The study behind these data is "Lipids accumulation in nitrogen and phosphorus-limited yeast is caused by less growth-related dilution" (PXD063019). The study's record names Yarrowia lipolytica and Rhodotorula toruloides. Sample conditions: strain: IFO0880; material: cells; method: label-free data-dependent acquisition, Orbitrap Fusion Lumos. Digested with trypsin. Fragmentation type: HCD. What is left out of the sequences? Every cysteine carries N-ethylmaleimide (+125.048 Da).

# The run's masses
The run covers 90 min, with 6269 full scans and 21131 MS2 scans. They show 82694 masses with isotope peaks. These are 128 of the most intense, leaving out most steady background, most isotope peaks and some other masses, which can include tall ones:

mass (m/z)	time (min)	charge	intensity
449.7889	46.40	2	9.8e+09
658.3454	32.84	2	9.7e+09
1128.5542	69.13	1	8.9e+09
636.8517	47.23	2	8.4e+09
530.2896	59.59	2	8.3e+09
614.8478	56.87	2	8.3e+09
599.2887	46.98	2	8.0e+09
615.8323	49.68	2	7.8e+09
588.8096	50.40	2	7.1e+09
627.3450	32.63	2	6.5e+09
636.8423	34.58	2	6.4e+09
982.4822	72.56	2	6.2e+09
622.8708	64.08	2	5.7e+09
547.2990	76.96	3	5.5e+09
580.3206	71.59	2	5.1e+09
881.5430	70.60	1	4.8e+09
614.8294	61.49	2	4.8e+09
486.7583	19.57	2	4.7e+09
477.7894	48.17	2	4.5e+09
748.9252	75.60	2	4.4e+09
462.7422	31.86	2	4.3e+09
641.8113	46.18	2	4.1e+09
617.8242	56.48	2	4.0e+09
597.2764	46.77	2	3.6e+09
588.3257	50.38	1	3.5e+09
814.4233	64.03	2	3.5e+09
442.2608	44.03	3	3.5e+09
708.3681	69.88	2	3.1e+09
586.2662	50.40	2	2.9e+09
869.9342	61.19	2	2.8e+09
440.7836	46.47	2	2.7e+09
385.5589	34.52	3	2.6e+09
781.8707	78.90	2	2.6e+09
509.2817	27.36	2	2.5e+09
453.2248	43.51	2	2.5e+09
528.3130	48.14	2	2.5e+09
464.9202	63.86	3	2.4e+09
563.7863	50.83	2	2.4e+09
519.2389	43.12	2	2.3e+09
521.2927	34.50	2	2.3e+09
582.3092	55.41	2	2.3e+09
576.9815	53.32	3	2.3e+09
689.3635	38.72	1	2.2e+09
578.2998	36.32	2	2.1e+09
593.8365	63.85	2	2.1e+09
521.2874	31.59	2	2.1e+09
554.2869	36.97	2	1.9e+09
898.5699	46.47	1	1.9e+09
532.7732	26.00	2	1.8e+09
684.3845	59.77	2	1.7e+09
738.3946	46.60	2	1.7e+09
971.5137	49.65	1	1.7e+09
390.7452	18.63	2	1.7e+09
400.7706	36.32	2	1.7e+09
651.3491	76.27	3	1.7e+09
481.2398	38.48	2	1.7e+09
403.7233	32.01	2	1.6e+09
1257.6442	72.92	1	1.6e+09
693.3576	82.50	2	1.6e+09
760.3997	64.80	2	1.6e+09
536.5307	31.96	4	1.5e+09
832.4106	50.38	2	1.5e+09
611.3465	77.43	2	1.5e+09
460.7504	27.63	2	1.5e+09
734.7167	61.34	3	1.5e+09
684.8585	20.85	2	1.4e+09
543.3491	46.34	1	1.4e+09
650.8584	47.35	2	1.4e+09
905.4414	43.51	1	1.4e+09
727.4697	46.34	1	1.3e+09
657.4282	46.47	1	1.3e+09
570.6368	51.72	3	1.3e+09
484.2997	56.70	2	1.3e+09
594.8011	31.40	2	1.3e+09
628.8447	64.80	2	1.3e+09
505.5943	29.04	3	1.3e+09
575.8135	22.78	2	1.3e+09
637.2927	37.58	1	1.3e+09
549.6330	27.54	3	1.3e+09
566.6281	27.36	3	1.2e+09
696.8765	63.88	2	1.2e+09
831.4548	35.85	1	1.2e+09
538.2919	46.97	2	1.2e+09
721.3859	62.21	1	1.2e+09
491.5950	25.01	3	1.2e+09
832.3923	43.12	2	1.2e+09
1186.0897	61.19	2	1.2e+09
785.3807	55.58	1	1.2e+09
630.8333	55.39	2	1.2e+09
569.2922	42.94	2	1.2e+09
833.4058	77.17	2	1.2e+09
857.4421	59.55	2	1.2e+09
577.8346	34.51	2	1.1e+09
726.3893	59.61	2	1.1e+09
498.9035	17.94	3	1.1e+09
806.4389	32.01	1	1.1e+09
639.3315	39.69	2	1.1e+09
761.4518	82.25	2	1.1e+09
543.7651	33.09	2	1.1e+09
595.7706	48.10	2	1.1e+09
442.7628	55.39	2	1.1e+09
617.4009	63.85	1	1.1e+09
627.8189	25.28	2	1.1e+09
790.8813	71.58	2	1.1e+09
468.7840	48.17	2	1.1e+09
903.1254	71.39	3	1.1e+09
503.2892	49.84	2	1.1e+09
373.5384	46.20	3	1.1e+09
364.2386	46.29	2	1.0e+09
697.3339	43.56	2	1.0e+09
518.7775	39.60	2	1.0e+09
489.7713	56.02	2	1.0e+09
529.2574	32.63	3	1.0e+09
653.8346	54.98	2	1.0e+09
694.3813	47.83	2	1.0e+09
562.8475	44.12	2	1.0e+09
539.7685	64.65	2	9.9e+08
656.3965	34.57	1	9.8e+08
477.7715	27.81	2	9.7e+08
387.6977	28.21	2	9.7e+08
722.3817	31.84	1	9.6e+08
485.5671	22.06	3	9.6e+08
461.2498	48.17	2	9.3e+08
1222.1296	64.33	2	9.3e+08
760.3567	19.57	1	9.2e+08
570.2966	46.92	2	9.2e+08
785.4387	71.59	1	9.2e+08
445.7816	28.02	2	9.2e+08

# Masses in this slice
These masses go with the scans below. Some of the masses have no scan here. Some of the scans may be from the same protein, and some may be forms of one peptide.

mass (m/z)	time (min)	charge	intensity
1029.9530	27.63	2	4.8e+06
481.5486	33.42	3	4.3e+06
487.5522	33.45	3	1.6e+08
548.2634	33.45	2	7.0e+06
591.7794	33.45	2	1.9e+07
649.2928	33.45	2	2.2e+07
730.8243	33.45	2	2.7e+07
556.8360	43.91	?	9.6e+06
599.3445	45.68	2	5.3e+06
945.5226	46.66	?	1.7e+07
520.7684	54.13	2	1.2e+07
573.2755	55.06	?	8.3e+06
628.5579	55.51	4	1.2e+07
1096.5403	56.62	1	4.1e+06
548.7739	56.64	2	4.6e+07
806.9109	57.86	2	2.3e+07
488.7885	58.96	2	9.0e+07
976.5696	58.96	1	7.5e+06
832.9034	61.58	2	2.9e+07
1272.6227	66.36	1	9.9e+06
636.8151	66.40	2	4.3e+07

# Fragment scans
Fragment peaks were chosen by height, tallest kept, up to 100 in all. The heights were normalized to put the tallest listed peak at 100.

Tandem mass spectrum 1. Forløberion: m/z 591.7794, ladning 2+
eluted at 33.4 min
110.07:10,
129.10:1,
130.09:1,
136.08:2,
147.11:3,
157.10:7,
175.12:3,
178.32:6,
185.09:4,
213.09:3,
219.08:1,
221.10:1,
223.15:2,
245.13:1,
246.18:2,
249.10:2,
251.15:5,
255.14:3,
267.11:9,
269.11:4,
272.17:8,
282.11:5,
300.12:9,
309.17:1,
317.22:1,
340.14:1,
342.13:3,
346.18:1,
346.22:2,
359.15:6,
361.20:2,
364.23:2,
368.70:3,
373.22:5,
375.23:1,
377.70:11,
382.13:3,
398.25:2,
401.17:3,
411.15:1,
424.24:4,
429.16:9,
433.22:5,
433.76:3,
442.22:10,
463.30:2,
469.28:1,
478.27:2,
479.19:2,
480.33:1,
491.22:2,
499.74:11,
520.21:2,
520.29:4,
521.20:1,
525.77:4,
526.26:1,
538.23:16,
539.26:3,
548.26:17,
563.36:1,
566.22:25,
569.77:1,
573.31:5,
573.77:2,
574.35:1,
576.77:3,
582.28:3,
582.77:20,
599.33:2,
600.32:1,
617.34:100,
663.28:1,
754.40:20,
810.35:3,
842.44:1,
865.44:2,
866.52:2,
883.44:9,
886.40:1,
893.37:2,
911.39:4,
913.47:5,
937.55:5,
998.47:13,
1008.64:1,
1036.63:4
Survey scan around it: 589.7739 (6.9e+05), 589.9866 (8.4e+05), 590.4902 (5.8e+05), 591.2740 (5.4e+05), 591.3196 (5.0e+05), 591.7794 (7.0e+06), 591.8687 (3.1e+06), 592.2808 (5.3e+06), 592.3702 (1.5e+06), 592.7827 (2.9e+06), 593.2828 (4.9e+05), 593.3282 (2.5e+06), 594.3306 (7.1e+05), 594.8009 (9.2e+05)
First choice: SPDEHPFTPR
Conf.: 0.99
Competing matches: nothing close
Fragment matches: 175.12 (y1), 272.17 (y2), 373.22 (y3), 520.29 (y4), 617.34 (y5), 309.17 (y5++), 754.40 (y6), 377.70 (y6++), 883.44 (y7), 442.22 (y7++), 998.47 (y8), 499.74 (y8++), 548.26 (y9++), 185.09 (b2), 300.12 (b3), 429.16 (b4), 566.22 (b5), 810.35 (b7), 911.39 (b8), 255.14 (y2-NH3), 599.33 (y5-H2O), 368.70 (y6-H2O++), 433.22 (y7-H2O++), 491.22 (y8-NH3++), 539.26 (y9-H2O++), 282.11 (b3-H2O), 411.15 (b4-H2O), 157.10 (a2), 401.17 (a4), 538.23 (a5), 582.77 (p-H2O++), 213.09 (int PD), 245.13 (int PF), 249.10 (int EH-H2O), 267.11 (int EH), 342.13 (int PDE), 346.18 (int PFT), 382.13 (int DEH), 479.19 (int PDEH), 110.07 (Imm-H)

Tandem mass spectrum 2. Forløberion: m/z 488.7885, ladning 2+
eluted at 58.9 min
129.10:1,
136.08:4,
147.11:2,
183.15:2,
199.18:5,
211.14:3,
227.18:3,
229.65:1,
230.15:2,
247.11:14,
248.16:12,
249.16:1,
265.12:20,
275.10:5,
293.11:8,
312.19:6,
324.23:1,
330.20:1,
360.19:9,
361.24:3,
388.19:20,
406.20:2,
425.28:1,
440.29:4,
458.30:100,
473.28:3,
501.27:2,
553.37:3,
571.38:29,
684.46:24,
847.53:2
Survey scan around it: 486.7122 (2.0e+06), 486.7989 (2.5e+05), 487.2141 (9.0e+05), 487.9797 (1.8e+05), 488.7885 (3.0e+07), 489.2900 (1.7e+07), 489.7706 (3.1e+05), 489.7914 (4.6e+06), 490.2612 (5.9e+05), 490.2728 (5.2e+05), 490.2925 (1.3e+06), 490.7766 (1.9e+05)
First choice: EYIIPLTK
Conf.: 0.99
Competing matches: nothing close
Fragment matches: 147.11 (y1), 248.16 (y2), 361.24 (y3), 458.30 (y4), 229.65 (y4++), 571.38 (y5), 684.46 (y6), 847.53 (y7), 293.11 (b2), 406.20 (b3), 129.10 (y1-H2O), 230.15 (y2-H2O), 440.29 (y4-H2O), 553.37 (y5-H2O), 275.10 (b2-H2O), 388.19 (b3-H2O), 501.27 (b4-H2O), 265.12 (a2), 183.15 (int IP-CO), 199.18 (int II-CO), 211.14 (int IP), 227.18 (int II), 312.19 (int PLT), 324.23 (int IIP), 425.28 (int IPLT), 136.08 (Imm-Y)

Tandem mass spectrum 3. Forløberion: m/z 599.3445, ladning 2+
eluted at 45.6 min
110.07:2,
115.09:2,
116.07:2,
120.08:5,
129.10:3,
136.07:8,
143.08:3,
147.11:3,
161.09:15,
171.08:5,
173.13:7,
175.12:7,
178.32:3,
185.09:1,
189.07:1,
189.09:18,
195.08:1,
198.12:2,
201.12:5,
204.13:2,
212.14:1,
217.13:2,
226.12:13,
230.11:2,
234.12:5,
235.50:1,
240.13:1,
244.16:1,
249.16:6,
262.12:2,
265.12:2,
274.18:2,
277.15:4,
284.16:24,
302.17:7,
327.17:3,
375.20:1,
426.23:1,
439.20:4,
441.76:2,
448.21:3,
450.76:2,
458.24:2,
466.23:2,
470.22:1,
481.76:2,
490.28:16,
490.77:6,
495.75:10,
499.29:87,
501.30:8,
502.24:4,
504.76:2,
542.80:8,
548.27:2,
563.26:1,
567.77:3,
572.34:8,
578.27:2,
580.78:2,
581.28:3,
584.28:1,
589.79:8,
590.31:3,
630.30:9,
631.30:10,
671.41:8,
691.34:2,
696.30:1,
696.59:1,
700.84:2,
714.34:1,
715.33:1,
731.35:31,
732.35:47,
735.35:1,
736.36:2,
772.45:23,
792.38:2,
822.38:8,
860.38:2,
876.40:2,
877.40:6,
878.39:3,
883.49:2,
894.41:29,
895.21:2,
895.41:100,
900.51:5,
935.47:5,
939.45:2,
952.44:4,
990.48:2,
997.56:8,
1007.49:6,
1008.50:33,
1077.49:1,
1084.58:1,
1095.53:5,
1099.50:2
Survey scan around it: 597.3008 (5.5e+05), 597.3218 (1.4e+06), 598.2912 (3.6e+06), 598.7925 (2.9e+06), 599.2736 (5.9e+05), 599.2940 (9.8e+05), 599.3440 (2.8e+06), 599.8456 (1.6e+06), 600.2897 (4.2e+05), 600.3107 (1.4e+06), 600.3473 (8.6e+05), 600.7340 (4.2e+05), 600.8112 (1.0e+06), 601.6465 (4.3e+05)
First choice: ISPQTVAPSLGK
Conf.: 0.99
Competing matches: nothing close
Fragment matches: 147.11 (y1), 204.13 (y2), 501.30 (y5), 572.34 (y6), 671.41 (y7), 772.45 (y8), 900.51 (y9), 450.76 (y9++), 997.56 (y10), 499.29 (y10++), 1084.58 (y11), 542.80 (y11++), 201.12 (b2), 426.23 (b4), 129.10 (y1-H2O), 883.49 (y9-NH3), 441.76 (y9-H2O++), 490.28 (y10-H2O++), 490.77 (y10-NH3++), 173.13 (a2), 327.17 (int PQT)

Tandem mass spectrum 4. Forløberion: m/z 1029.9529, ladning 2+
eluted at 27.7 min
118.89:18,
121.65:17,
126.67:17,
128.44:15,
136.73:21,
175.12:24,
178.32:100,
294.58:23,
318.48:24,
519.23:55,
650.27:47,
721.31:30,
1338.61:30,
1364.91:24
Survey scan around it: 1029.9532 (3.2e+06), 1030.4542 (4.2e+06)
First choice: (pyro)-QHAQAMAAQQSQGGYSAADR
Conf.: 0.60
Competing matches: nothing close
Fragment matches: 175.12 (y1), 1338.61 (y13), 519.23 (b5), 650.27 (b6), 721.31 (b7)

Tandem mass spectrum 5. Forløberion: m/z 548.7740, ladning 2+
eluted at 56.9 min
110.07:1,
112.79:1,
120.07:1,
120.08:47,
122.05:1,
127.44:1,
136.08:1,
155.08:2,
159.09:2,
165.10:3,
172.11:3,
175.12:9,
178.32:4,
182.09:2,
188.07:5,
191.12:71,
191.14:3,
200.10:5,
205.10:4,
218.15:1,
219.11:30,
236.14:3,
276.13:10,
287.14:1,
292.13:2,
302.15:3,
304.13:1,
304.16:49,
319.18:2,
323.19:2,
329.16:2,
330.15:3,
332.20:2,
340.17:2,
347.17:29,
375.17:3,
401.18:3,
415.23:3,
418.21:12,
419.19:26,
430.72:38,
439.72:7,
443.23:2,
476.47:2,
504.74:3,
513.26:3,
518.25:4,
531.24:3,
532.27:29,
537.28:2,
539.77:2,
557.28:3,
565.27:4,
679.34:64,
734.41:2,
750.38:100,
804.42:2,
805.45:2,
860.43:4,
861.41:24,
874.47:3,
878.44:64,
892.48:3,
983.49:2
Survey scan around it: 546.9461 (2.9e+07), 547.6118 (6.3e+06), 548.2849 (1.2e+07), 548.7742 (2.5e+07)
First choice: AFQAFLDER
Conf.: 0.99
Competing matches: nothing close
Fragment matches: 175.12 (y1), 304.16 (y2), 419.19 (y3), 532.27 (y4), 679.34 (y5), 340.17 (y5++), 750.38 (y6), 878.44 (y7), 439.72 (y7++), 513.26 (y8++), 219.11 (b2), 347.17 (b3), 418.21 (b4), 565.27 (b5), 287.14 (y2-NH3), 860.43 (y7-H2O), 861.41 (y7-NH3), 430.72 (y7-H2O++), 504.74 (y8-NH3++), 329.16 (b3-H2O), 330.15 (b3-NH3), 401.18 (b4-NH3), 191.12 (a2), 319.18 (a3), 537.28 (a5), 539.77 (p-H2O++), 172.11 (int QA-CO), 200.10 (int QA), 276.13 (int FQ), 332.20 (int AFL), 120.08 (Imm-F)

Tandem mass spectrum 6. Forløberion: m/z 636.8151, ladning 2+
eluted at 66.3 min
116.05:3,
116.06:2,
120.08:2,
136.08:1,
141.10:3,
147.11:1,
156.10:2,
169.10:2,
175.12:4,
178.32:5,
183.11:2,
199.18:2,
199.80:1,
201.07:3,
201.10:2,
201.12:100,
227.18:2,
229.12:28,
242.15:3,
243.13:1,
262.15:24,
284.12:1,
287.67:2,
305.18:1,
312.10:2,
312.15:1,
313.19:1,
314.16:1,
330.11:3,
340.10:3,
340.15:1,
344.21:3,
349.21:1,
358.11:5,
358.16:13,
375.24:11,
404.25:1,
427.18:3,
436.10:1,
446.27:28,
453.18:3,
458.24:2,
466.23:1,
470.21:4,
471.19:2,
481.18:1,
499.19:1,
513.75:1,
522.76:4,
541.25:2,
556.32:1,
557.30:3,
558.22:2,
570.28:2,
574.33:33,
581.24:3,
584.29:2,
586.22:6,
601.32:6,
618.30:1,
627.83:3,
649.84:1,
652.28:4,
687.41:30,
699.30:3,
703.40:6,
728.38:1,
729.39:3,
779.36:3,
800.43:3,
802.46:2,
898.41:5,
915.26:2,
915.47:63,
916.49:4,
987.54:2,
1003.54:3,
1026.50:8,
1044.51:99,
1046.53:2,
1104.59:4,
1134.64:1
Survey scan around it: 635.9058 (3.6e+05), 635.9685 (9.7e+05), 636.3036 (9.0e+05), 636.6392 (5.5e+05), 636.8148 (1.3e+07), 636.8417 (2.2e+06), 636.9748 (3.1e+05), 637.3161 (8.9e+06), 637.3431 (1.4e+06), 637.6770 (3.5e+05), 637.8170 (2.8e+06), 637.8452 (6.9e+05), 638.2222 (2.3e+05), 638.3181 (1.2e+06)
First choice: DIECLQAISR
Conf.: 0.99
Competing matches: nothing close
Fragment matches: 175.12 (y1), 262.15 (y2), 375.24 (y3), 446.27 (y4), 574.33 (y5), 287.67 (y5++), 687.41 (y6), 344.21 (y6++), 915.47 (y7), 458.24 (y7++), 1044.51 (y8), 522.76 (y8++), 229.12 (b2), 358.16 (b3), 586.22 (b4), 699.30 (b5), 898.41 (b7), 556.32 (y5-H2O), 557.30 (y5-NH3), 1026.50 (y8-H2O), 513.75 (y8-H2O++), 340.15 (b3-H2O), 201.12 (a2), 558.22 (a4), 242.15 (int LQ), 243.13 (int IE), 313.19 (int LQA), 330.11 (int EC-CO), 340.10 (int EC-H2O), 358.11 (int EC), 453.18 (int IEC-H2O), 470.21 (int CLQ), 471.19 (int IEC), 541.25 (int CLQA)
Likely also present: APTSNVAVEVGTK (2+, m/z 636.84): 147.11 (y1), 169.10 (b2), 305.18 (y3), 404.25 (y4), 703.40 (y7), 1003.54 (y10), 1104.59 (y11)

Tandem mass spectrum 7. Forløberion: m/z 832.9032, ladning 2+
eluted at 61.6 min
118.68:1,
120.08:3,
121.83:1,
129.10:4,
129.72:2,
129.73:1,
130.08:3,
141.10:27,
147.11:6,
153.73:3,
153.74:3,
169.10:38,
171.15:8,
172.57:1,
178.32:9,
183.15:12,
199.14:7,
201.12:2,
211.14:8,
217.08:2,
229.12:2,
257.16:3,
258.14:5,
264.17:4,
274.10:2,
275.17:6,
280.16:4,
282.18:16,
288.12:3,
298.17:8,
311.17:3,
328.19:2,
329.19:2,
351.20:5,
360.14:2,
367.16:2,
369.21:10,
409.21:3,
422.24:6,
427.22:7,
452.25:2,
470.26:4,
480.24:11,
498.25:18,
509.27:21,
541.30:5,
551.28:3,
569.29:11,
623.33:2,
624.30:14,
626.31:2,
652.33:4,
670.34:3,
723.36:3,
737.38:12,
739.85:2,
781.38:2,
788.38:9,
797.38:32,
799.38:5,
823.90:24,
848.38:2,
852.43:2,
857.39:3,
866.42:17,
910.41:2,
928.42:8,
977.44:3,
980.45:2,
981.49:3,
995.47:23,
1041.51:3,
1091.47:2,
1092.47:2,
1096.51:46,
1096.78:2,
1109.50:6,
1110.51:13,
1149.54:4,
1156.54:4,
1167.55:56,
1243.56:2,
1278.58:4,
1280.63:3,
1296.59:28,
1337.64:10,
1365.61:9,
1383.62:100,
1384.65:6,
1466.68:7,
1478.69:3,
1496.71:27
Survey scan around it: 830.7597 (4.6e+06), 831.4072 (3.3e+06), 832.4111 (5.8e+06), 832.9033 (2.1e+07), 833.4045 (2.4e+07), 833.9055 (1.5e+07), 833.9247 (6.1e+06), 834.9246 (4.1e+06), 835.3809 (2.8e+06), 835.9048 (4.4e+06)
First choice: APISEATEELDSFQK
Conf.: 0.99
Competing matches: nothing close
Fragment matches: 147.11 (y1), 275.17 (y2), 422.24 (y3), 509.27 (y4), 624.30 (y5), 737.38 (y6), 866.42 (y7), 995.47 (y8), 1096.51 (y9), 1167.55 (y10), 1296.59 (y11), 1383.62 (y12), 1496.71 (y13), 797.38 (y14++), 169.10 (b2), 282.18 (b3), 369.21 (b4), 498.25 (b5), 569.29 (b6), 670.34 (b7), 799.38 (b8), 928.42 (b9), 1041.51 (b10), 1156.54 (b11), 1243.56 (b12), 129.10 (y1-H2O), 130.08 (y1-NH3), 257.16 (y2-H2O), 258.14 (y2-NH3), 1149.54 (y10-H2O), 1278.58 (y11-H2O), 1365.61 (y12-H2O), 1478.69 (y13-H2O), 739.85 (y13-H2O++), 788.38 (y14-H2O++), 264.17 (b3-H2O), 351.20 (b4-H2O), 480.24 (b5-H2O), 551.28 (b6-H2O), 652.33 (b7-H2O), 781.38 (b8-H2O), 910.41 (b9-H2O), 141.10 (a2), 470.26 (a5), 541.30 (a6), 823.90 (p-H2O++), 183.15 (int PI-CO), 201.12 (int IS), 211.14 (int PI), 217.08 (int SE), 229.12 (int LD), 280.16 (int PIS-H2O), 288.12 (int SEA), 298.17 (int PIS), 360.14 (int TEE), 427.22 (int PISE), 120.08 (Imm-F)

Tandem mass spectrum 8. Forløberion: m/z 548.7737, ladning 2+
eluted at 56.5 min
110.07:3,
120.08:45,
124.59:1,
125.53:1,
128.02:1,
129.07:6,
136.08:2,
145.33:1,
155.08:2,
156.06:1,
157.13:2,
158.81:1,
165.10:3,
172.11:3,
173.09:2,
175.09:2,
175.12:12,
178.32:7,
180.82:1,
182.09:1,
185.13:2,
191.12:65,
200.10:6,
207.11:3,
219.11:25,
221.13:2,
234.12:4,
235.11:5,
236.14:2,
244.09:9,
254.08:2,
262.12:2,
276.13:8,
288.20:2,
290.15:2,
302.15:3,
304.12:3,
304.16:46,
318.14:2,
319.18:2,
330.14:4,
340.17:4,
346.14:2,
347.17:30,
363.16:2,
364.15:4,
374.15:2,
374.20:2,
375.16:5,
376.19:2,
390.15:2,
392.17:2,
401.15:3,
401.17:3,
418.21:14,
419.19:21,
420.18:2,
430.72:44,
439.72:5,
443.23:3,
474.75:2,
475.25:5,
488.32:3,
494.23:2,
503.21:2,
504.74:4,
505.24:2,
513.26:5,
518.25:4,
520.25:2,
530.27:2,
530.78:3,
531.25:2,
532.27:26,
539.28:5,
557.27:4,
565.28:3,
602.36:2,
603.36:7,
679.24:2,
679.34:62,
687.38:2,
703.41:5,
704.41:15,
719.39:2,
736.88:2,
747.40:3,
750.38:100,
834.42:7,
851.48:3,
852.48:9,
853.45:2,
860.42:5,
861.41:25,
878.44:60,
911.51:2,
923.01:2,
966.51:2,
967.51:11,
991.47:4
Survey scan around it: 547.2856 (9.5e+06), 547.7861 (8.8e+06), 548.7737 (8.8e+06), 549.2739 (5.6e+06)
The same precursor as scan 5 and at about the same time. The peaks in common include that scan's y3, y4, y5, y5++, y6, y7, y7++ and y8++.
First choice: AFQAFLDER
Conf.: 0.99
Competing matches: nothing close
Fragment matches: 175.12 (y1), 304.16 (y2), 419.19 (y3), 532.27 (y4), 679.34 (y5), 340.17 (y5++), 750.38 (y6), 878.44 (y7), 439.72 (y7++), 513.26 (y8++), 219.11 (b2), 347.17 (b3), 418.21 (b4), 565.28 (b5), 860.42 (y7-H2O), 861.41 (y7-NH3), 430.72 (y7-H2O++), 504.74 (y8-NH3++), 330.14 (b3-NH3), 191.12 (a2), 319.18 (a3), 172.11 (int QA-CO), 200.10 (int QA), 276.13 (int FQ), 376.19 (int FLD), 120.08 (Imm-F)

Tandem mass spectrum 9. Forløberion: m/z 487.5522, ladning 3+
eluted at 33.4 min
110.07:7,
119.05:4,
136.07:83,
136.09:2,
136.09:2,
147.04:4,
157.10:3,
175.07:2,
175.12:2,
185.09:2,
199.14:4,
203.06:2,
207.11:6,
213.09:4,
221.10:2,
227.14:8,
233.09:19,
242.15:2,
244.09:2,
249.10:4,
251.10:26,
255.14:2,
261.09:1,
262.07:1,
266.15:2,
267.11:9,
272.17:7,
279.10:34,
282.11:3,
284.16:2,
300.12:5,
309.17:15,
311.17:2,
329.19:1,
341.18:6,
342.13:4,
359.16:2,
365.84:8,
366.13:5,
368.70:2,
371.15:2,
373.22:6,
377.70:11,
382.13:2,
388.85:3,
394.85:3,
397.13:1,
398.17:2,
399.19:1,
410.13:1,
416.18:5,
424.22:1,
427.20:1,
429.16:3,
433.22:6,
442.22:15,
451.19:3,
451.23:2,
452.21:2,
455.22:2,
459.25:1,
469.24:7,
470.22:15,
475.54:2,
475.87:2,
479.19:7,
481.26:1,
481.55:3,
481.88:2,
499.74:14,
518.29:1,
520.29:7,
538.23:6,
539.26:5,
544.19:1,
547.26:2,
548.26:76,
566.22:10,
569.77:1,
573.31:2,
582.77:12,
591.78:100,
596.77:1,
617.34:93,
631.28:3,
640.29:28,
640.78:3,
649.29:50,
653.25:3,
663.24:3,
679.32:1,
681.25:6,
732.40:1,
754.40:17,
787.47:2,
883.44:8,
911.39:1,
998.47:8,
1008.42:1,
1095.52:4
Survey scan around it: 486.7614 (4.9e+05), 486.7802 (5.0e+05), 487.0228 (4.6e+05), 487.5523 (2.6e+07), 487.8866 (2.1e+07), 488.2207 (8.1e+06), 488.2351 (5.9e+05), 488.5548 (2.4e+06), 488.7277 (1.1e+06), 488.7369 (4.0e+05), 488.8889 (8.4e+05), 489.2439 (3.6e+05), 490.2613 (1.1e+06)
Compared with scan 1, the neutral mass is about 278.09 Da heavier. The two peak together, so the shorter may have broken off the longer in the ion source. Shared peaks include scan 1's y5++, y6, y6++, y7, y7++, y8, y8++ and y9++.
First choice: YDSPDEHPFTPR
Conf.: 0.99
Competing matches: nothing close
Fragment matches: 175.12 (y1), 272.17 (y2), 373.22 (y3), 520.29 (y4), 617.34 (y5), 309.17 (y5++), 754.40 (y6), 377.70 (y6++), 883.44 (y7), 442.22 (y7++), 998.47 (y8), 499.74 (y8++), 1095.52 (y9), 548.26 (y9++), 365.84 (y9+++), 591.78 (y10++), 394.85 (y10+++), 649.29 (y11++), 279.10 (b2), 366.13 (b3), 255.14 (y2-NH3), 368.70 (y6-H2O++), 433.22 (y7-H2O++), 539.26 (y9-H2O++), 582.77 (y10-H2O++), 640.29 (y11-H2O++), 640.78 (y11-NH3++), 261.09 (b2-H2O), 251.10 (a2), 481.55 (p-H2O+++), 481.88 (p-NH3+++), 157.10 (int SP-CO), 175.07 (int DS-CO), 185.09 (int SP), 203.06 (int DS), 213.09 (int PD), 249.10 (int EH-H2O), 267.11 (int EH), 282.11 (int DSP-H2O), 300.12 (int DSP), 342.13 (int PDE), 382.13 (int DEH), 429.16 (int SPDE), 479.19 (int PDEH), 110.07 (Imm-H), 136.07 (Imm-Y)

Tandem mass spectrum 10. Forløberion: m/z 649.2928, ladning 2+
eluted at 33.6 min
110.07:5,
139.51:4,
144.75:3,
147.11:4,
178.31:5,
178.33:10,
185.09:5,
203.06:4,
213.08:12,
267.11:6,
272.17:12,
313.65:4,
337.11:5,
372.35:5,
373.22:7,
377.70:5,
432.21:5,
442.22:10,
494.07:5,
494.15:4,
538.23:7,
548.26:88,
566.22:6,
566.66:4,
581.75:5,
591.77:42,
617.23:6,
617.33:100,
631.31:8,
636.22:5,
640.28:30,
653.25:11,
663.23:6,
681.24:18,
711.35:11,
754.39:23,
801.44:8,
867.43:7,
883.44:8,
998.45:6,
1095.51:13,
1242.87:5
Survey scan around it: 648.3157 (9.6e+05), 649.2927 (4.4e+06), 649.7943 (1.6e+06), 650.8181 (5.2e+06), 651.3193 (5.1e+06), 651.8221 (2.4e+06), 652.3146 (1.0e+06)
Against scan 1, the neutral mass is about 115.03 Da heavier. The two peak together, so the shorter may have broken off the longer in the ion source. Shared peaks include that scan's y3, y5, y6, y6++, y7, y7++, y8 and y9++. Moved by the same mass: scan 1's b5 to 681.24 (b6 here).
First choice: DSPDEHPFTPR
Conf.: 0.99
Competing matches: nothing close
Fragment matches: 272.17 (y2), 373.22 (y3), 617.33 (y5), 754.39 (y6), 377.70 (y6++), 883.44 (y7), 442.22 (y7++), 998.45 (y8), 1095.51 (y9), 548.26 (y9++), 591.77 (y10++), 203.06 (b2), 681.24 (b6), 663.23 (b6-H2O), 640.28 (p-H2O++), 185.09 (int SP), 213.08 (int PD), 267.11 (int EH), 110.07 (Imm-H)

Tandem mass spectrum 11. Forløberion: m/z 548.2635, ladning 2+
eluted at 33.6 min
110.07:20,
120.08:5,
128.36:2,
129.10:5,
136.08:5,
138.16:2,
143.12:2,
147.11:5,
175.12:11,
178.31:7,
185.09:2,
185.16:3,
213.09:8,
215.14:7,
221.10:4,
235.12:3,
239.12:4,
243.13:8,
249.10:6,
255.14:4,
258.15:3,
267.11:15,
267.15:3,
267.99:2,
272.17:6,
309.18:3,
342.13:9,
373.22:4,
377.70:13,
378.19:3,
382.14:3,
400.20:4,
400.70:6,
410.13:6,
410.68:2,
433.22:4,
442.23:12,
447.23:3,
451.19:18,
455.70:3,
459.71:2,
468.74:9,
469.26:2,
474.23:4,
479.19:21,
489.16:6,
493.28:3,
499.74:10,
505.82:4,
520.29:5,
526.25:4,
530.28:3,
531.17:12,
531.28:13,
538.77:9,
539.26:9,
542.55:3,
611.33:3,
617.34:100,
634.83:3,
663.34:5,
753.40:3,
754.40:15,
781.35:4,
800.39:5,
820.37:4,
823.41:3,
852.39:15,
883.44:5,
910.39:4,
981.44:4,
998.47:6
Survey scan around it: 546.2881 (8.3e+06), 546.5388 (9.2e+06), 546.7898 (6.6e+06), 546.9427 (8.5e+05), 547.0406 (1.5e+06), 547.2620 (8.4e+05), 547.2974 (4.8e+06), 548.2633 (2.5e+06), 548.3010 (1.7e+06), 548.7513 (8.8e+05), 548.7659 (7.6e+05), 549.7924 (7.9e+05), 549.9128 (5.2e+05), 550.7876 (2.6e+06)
Compared with scan 1, the neutral mass is about 87.03 Da lighter. The two peak together, so the shorter may have broken off the longer in the ion source. Recurring here: that scan's y5, y5++, y6, y6++, y7, y7++, y8 and y8++. Moved by the same mass: scan 1's b3 to 213.09 (b2 here), b4 to 342.13 (b3 here), b5 to 479.19 (b4 here).
First choice: PDEHPFTPR
Conf.: 0.99
Competing matches: nothing close
Fragment matches: 175.12 (y1), 272.17 (y2), 373.22 (y3), 520.29 (y4), 617.34 (y5), 309.18 (y5++), 754.40 (y6), 377.70 (y6++), 883.44 (y7), 442.23 (y7++), 998.47 (y8), 499.74 (y8++), 213.09 (b2), 342.13 (b3), 479.19 (b4), 255.14 (y2-NH3), 433.22 (y7-H2O++), 981.44 (y8-NH3), 185.09 (a2), 451.19 (a4), 539.26 (p-H2O++), 235.12 (int HP), 239.12 (int EH-CO), 249.10 (int EH-H2O), 267.11 (int EH), 382.14 (int DEH), 110.07 (Imm-H), 120.08 (Imm-F)

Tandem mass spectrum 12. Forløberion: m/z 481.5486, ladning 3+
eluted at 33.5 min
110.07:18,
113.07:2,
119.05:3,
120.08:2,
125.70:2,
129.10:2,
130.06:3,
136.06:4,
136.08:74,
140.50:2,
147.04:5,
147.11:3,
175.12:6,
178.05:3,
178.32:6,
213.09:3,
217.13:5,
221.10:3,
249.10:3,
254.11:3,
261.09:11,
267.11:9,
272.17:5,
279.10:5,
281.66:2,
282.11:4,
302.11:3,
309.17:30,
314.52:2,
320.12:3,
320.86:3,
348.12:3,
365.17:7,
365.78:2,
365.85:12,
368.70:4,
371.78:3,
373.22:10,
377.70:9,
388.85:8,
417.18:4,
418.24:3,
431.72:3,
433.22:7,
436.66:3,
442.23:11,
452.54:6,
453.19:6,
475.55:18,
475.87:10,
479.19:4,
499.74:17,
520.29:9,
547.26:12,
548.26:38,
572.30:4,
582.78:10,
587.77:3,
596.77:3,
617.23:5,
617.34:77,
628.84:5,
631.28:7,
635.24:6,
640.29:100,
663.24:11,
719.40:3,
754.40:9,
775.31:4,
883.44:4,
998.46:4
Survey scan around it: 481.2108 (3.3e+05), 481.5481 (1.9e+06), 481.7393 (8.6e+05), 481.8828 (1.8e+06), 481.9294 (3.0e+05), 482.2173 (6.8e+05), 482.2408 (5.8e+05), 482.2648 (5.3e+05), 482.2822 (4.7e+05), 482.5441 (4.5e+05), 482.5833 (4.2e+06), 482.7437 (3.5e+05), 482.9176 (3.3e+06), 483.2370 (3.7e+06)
Against scan 9, the neutral mass is about 18.01 Da lighter. Recurring here: that scan's y6, y6++, y7, y7++, y8, y8++, y9++ and y9+++. Shifted by that mass, divided by the ion's charge: scan 9's b3 to 348.12, y10++ to 582.78, y10+++ to 388.85, y11++ to 640.29.
First choice: YDS(-h2o)PDEHPFTPR
Conf.: 0.85
Competing matches: nothing close
Fragment matches: 175.12 (y1), 272.17 (y2), 373.22 (y3), 520.29 (y4), 617.34 (y5), 309.17 (y5++), 754.40 (y6), 377.70 (y6++), 883.44 (y7), 442.23 (y7++), 998.46 (y8), 499.74 (y8++), 548.26 (y9++), 365.85 (y9+++), 582.78 (y10++), 388.85 (y10+++), 640.29 (y11++), 279.10 (b2), 348.12 (b3), 368.70 (y6-H2O++), 433.22 (y7-H2O++), 631.28 (y11-H2O++), 261.09 (b2-H2O), 320.12 (a3), 475.55 (p-H2O+++), 475.87 (p-NH3+++), 213.09 (int PD), 249.10 (int EH-H2O), 267.11 (int EH), 282.11 (int DS(-h2o)P), 479.19 (int PDEH), 110.07 (Imm-H), 120.08 (Imm-F), 136.08 (Imm-Y)

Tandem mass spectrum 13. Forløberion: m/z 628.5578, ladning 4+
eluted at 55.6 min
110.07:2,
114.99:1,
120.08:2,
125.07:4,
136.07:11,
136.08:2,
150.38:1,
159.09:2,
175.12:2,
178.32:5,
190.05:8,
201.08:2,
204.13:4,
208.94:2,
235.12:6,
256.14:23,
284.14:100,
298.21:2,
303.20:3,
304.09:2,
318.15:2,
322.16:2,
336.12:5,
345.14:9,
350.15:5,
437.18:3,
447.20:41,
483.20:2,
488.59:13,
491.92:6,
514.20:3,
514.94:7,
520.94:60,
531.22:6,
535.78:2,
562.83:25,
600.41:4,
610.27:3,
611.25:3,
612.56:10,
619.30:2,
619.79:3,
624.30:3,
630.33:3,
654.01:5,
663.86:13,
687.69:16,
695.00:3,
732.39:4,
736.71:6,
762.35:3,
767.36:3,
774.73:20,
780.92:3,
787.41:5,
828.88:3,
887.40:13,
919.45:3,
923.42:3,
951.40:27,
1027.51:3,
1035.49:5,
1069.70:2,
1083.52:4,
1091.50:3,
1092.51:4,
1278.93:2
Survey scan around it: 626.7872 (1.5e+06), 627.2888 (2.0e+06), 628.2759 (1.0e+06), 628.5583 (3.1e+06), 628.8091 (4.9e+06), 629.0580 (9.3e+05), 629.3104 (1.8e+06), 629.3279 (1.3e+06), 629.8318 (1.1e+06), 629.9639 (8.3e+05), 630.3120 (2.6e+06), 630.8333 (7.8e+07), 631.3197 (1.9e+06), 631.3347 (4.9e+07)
First choice: (ac)-M(ox)NFTAGRDPHSDPLNLENIRR
Conf.: 0.99
Competing matches: nothing close
Fragment matches: 175.12 (y1), 562.83 (y9++), 663.86 (y11++), 732.39 (y12++), 488.59 (y12+++), 780.92 (y13++), 520.94 (y13+++), 630.33 (y16+++), 654.01 (y17+++), 687.69 (y18+++), 736.71 (y19+++), 774.73 (y20+++), 190.05 (b1), 304.09 (b2), 951.40 (b8), 887.40 (b8-CH4SO), 612.56 (p-CH4SO++++), 624.30 (p-NH3++++), 437.18 (int DPHS), 110.07 (Imm-H), 120.08 (Imm-F)

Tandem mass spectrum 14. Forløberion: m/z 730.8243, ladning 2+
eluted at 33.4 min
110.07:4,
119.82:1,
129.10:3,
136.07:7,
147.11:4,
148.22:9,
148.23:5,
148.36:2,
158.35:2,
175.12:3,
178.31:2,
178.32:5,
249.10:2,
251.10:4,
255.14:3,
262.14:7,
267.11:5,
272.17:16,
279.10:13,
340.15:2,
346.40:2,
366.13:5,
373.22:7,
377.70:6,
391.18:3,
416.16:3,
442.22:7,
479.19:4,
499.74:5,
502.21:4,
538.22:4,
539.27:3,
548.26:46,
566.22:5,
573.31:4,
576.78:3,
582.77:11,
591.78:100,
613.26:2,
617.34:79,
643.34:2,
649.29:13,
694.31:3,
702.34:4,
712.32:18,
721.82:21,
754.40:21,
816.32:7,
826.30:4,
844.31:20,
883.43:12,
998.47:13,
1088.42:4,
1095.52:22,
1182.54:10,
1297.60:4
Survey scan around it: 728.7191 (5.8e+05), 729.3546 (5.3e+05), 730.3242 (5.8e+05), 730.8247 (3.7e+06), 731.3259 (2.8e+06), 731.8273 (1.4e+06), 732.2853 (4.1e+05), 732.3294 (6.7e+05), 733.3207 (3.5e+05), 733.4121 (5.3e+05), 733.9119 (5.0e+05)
The same neutral mass as scan 9, in a different charge state and at about the same time. The peaks in common include scan 9's y7, y7++, y8, y8++, y9, y9++, y10++ and y11++.
First choice: YDSPDEHPFTPR
Conf.: 0.99
Competing matches: nothing close
Fragment matches: 175.12 (y1), 272.17 (y2), 373.22 (y3), 617.34 (y5), 754.40 (y6), 377.70 (y6++), 883.43 (y7), 442.22 (y7++), 998.47 (y8), 499.74 (y8++), 1095.52 (y9), 548.26 (y9++), 1182.54 (y10), 591.78 (y10++), 649.29 (y11++), 279.10 (b2), 366.13 (b3), 844.31 (b7), 1088.42 (b9), 255.14 (y2-NH3), 582.77 (y10-H2O++), 826.30 (b7-H2O), 251.10 (a2), 816.32 (a7), 721.82 (p-H2O++), 249.10 (int EH-H2O), 267.11 (int EH), 479.19 (int PDEH), 110.07 (Imm-H), 136.07 (Imm-Y)

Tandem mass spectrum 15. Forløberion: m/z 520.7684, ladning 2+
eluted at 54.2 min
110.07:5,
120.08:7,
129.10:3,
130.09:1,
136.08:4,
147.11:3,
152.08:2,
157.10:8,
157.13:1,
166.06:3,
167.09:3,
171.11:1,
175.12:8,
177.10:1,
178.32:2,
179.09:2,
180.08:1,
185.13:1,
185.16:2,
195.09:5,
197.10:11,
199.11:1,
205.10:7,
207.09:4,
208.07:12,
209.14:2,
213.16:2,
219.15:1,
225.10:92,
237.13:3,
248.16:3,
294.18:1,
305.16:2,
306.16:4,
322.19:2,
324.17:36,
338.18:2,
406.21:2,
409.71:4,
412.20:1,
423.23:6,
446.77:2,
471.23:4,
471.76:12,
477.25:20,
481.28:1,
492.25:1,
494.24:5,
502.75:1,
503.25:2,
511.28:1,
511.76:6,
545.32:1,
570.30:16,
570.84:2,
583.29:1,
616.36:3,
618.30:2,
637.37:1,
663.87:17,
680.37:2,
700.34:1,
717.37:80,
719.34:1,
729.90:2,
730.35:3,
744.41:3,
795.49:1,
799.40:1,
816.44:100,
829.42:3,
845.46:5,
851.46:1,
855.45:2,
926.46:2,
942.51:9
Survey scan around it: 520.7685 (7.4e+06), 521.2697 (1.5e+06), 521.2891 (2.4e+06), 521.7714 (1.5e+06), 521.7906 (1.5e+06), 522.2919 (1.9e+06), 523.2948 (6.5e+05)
First choice: SHVFFTFR
Conf.: 0.99
Competing matches: nothing close
Fragment matches: 175.12 (y1), 322.19 (y2), 423.23 (y3), 570.30 (y4), 717.37 (y5), 816.44 (y6), 477.25 (y7++), 225.10 (b2), 324.17 (b3), 471.23 (b4), 618.30 (b5), 719.34 (b6), 305.16 (y2-NH3), 406.21 (y3-NH3), 700.34 (y5-NH3), 207.09 (b2-H2O), 306.16 (b3-H2O), 197.10 (a2), 511.76 (p-H2O++), 209.14 (int HV-CO), 237.13 (int HV), 110.07 (Imm-H), 120.08 (Imm-F)

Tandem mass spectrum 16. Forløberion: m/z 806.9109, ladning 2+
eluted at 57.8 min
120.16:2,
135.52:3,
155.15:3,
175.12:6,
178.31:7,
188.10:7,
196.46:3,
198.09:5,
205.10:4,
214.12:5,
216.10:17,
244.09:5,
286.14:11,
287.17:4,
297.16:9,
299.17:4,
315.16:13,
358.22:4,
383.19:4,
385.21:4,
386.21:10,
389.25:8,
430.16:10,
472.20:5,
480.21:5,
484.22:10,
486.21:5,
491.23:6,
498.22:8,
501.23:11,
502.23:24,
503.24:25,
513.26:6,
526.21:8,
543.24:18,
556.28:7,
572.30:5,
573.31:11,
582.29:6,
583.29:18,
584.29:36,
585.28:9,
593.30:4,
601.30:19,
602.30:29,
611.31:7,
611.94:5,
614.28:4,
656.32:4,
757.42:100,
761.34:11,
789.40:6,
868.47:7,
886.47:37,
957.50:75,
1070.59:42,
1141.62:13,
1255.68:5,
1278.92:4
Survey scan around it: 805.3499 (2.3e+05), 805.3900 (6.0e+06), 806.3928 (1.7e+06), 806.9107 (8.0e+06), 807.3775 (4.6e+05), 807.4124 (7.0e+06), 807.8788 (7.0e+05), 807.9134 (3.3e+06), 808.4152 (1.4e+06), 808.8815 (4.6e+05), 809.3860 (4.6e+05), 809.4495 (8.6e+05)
First choice: LDENALAEPGVDTLR
Conf.: 0.99
Competing matches: nothing close
Fragment matches: 175.12 (y1), 389.25 (y3), 757.42 (y7), 886.47 (y8), 957.50 (y9), 1070.59 (y10), 1141.62 (y11), 1255.68 (y12), 472.20 (b4), 543.24 (b5), 656.32 (b6), 526.21 (b5-NH3), 216.10 (int EN-CO), 244.09 (int EN), 383.19 (int EPGV), 385.21 (int ALAE), 430.16 (int DENA)

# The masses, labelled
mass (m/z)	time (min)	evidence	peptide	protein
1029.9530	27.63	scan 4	(pyro)-QHAQAMAAQQSQGGYSAADR (uncertain)	Uncharacterized protein (A0A0K3C3Q0), if the peptide is right
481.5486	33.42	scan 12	YDS(-h2o)PDEHPFTPR	Chorismate mutase (A0A2T0A0R8)
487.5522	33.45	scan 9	YDSPDEHPFTPR	Chorismate mutase (A0A2T0A0R8)
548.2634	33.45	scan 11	PDEHPFTPR	Chorismate mutase (A0A2T0A0R8)
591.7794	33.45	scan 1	SPDEHPFTPR	Chorismate mutase (A0A2T0A0R8)
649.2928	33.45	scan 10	DSPDEHPFTPR	Chorismate mutase (A0A2T0A0R8)
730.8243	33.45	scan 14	YDSPDEHPFTPR	Chorismate mutase (A0A2T0A0R8)
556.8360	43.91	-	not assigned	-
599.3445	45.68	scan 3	ISPQTVAPSLGK	Uncharacterized protein (A0A0K3C3Q0)
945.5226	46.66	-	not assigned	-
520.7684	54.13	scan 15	SHVFFTFR	Uncharacterized protein (A0A0K3C3Q0)
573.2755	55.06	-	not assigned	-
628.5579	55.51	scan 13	(ac)-M(ox)NFTAGRDPHSDPLNLENIRR	Chorismate mutase (A0A2T0A0R8)
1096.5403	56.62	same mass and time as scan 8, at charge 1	AFQAFLDER	Uncharacterized protein (A0A0K3C3Q0)
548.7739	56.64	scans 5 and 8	AFQAFLDER	Uncharacterized protein (A0A0K3C3Q0)
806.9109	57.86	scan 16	LDENALAEPGVDTLR	Uncharacterized protein (A0A0K3C3Q0)
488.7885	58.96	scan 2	EYIIPLTK	Chorismate mutase (A0A2T0A0R8)
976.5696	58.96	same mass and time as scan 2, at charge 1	EYIIPLTK	Chorismate mutase (A0A2T0A0R8)
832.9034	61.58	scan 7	APISEATEELDSFQK	Uncharacterized protein (A0A0K3C3Q0)
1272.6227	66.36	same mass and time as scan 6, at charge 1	DIECLQAISR	Chorismate mutase (A0A2T0A0R8)
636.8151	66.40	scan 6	DIECLQAISR	Chorismate mutase (A0A2T0A0R8)

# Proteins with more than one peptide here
- Scans 1, 2, 6, 9, 10, 11, 12, 13 and 14: 7 peptides of Chorismate mutase (AAT19DRAFT_9704, A0A2T0A0R8). These scans cover residues 1-21, 83-94, 159-168 and 253-260 of its 286 residues.
- Scans 3, 5, 7, 8, 15 and 16: 5 peptides of Uncharacterized protein (FGENESH: predicted gene_1.60, A0A0K3C3Q0). These scans cover residues 539-546, 653-661, 726-740, 989-1000 and 1131-1145 of its 1420 residues. Scan 4 may belong here too.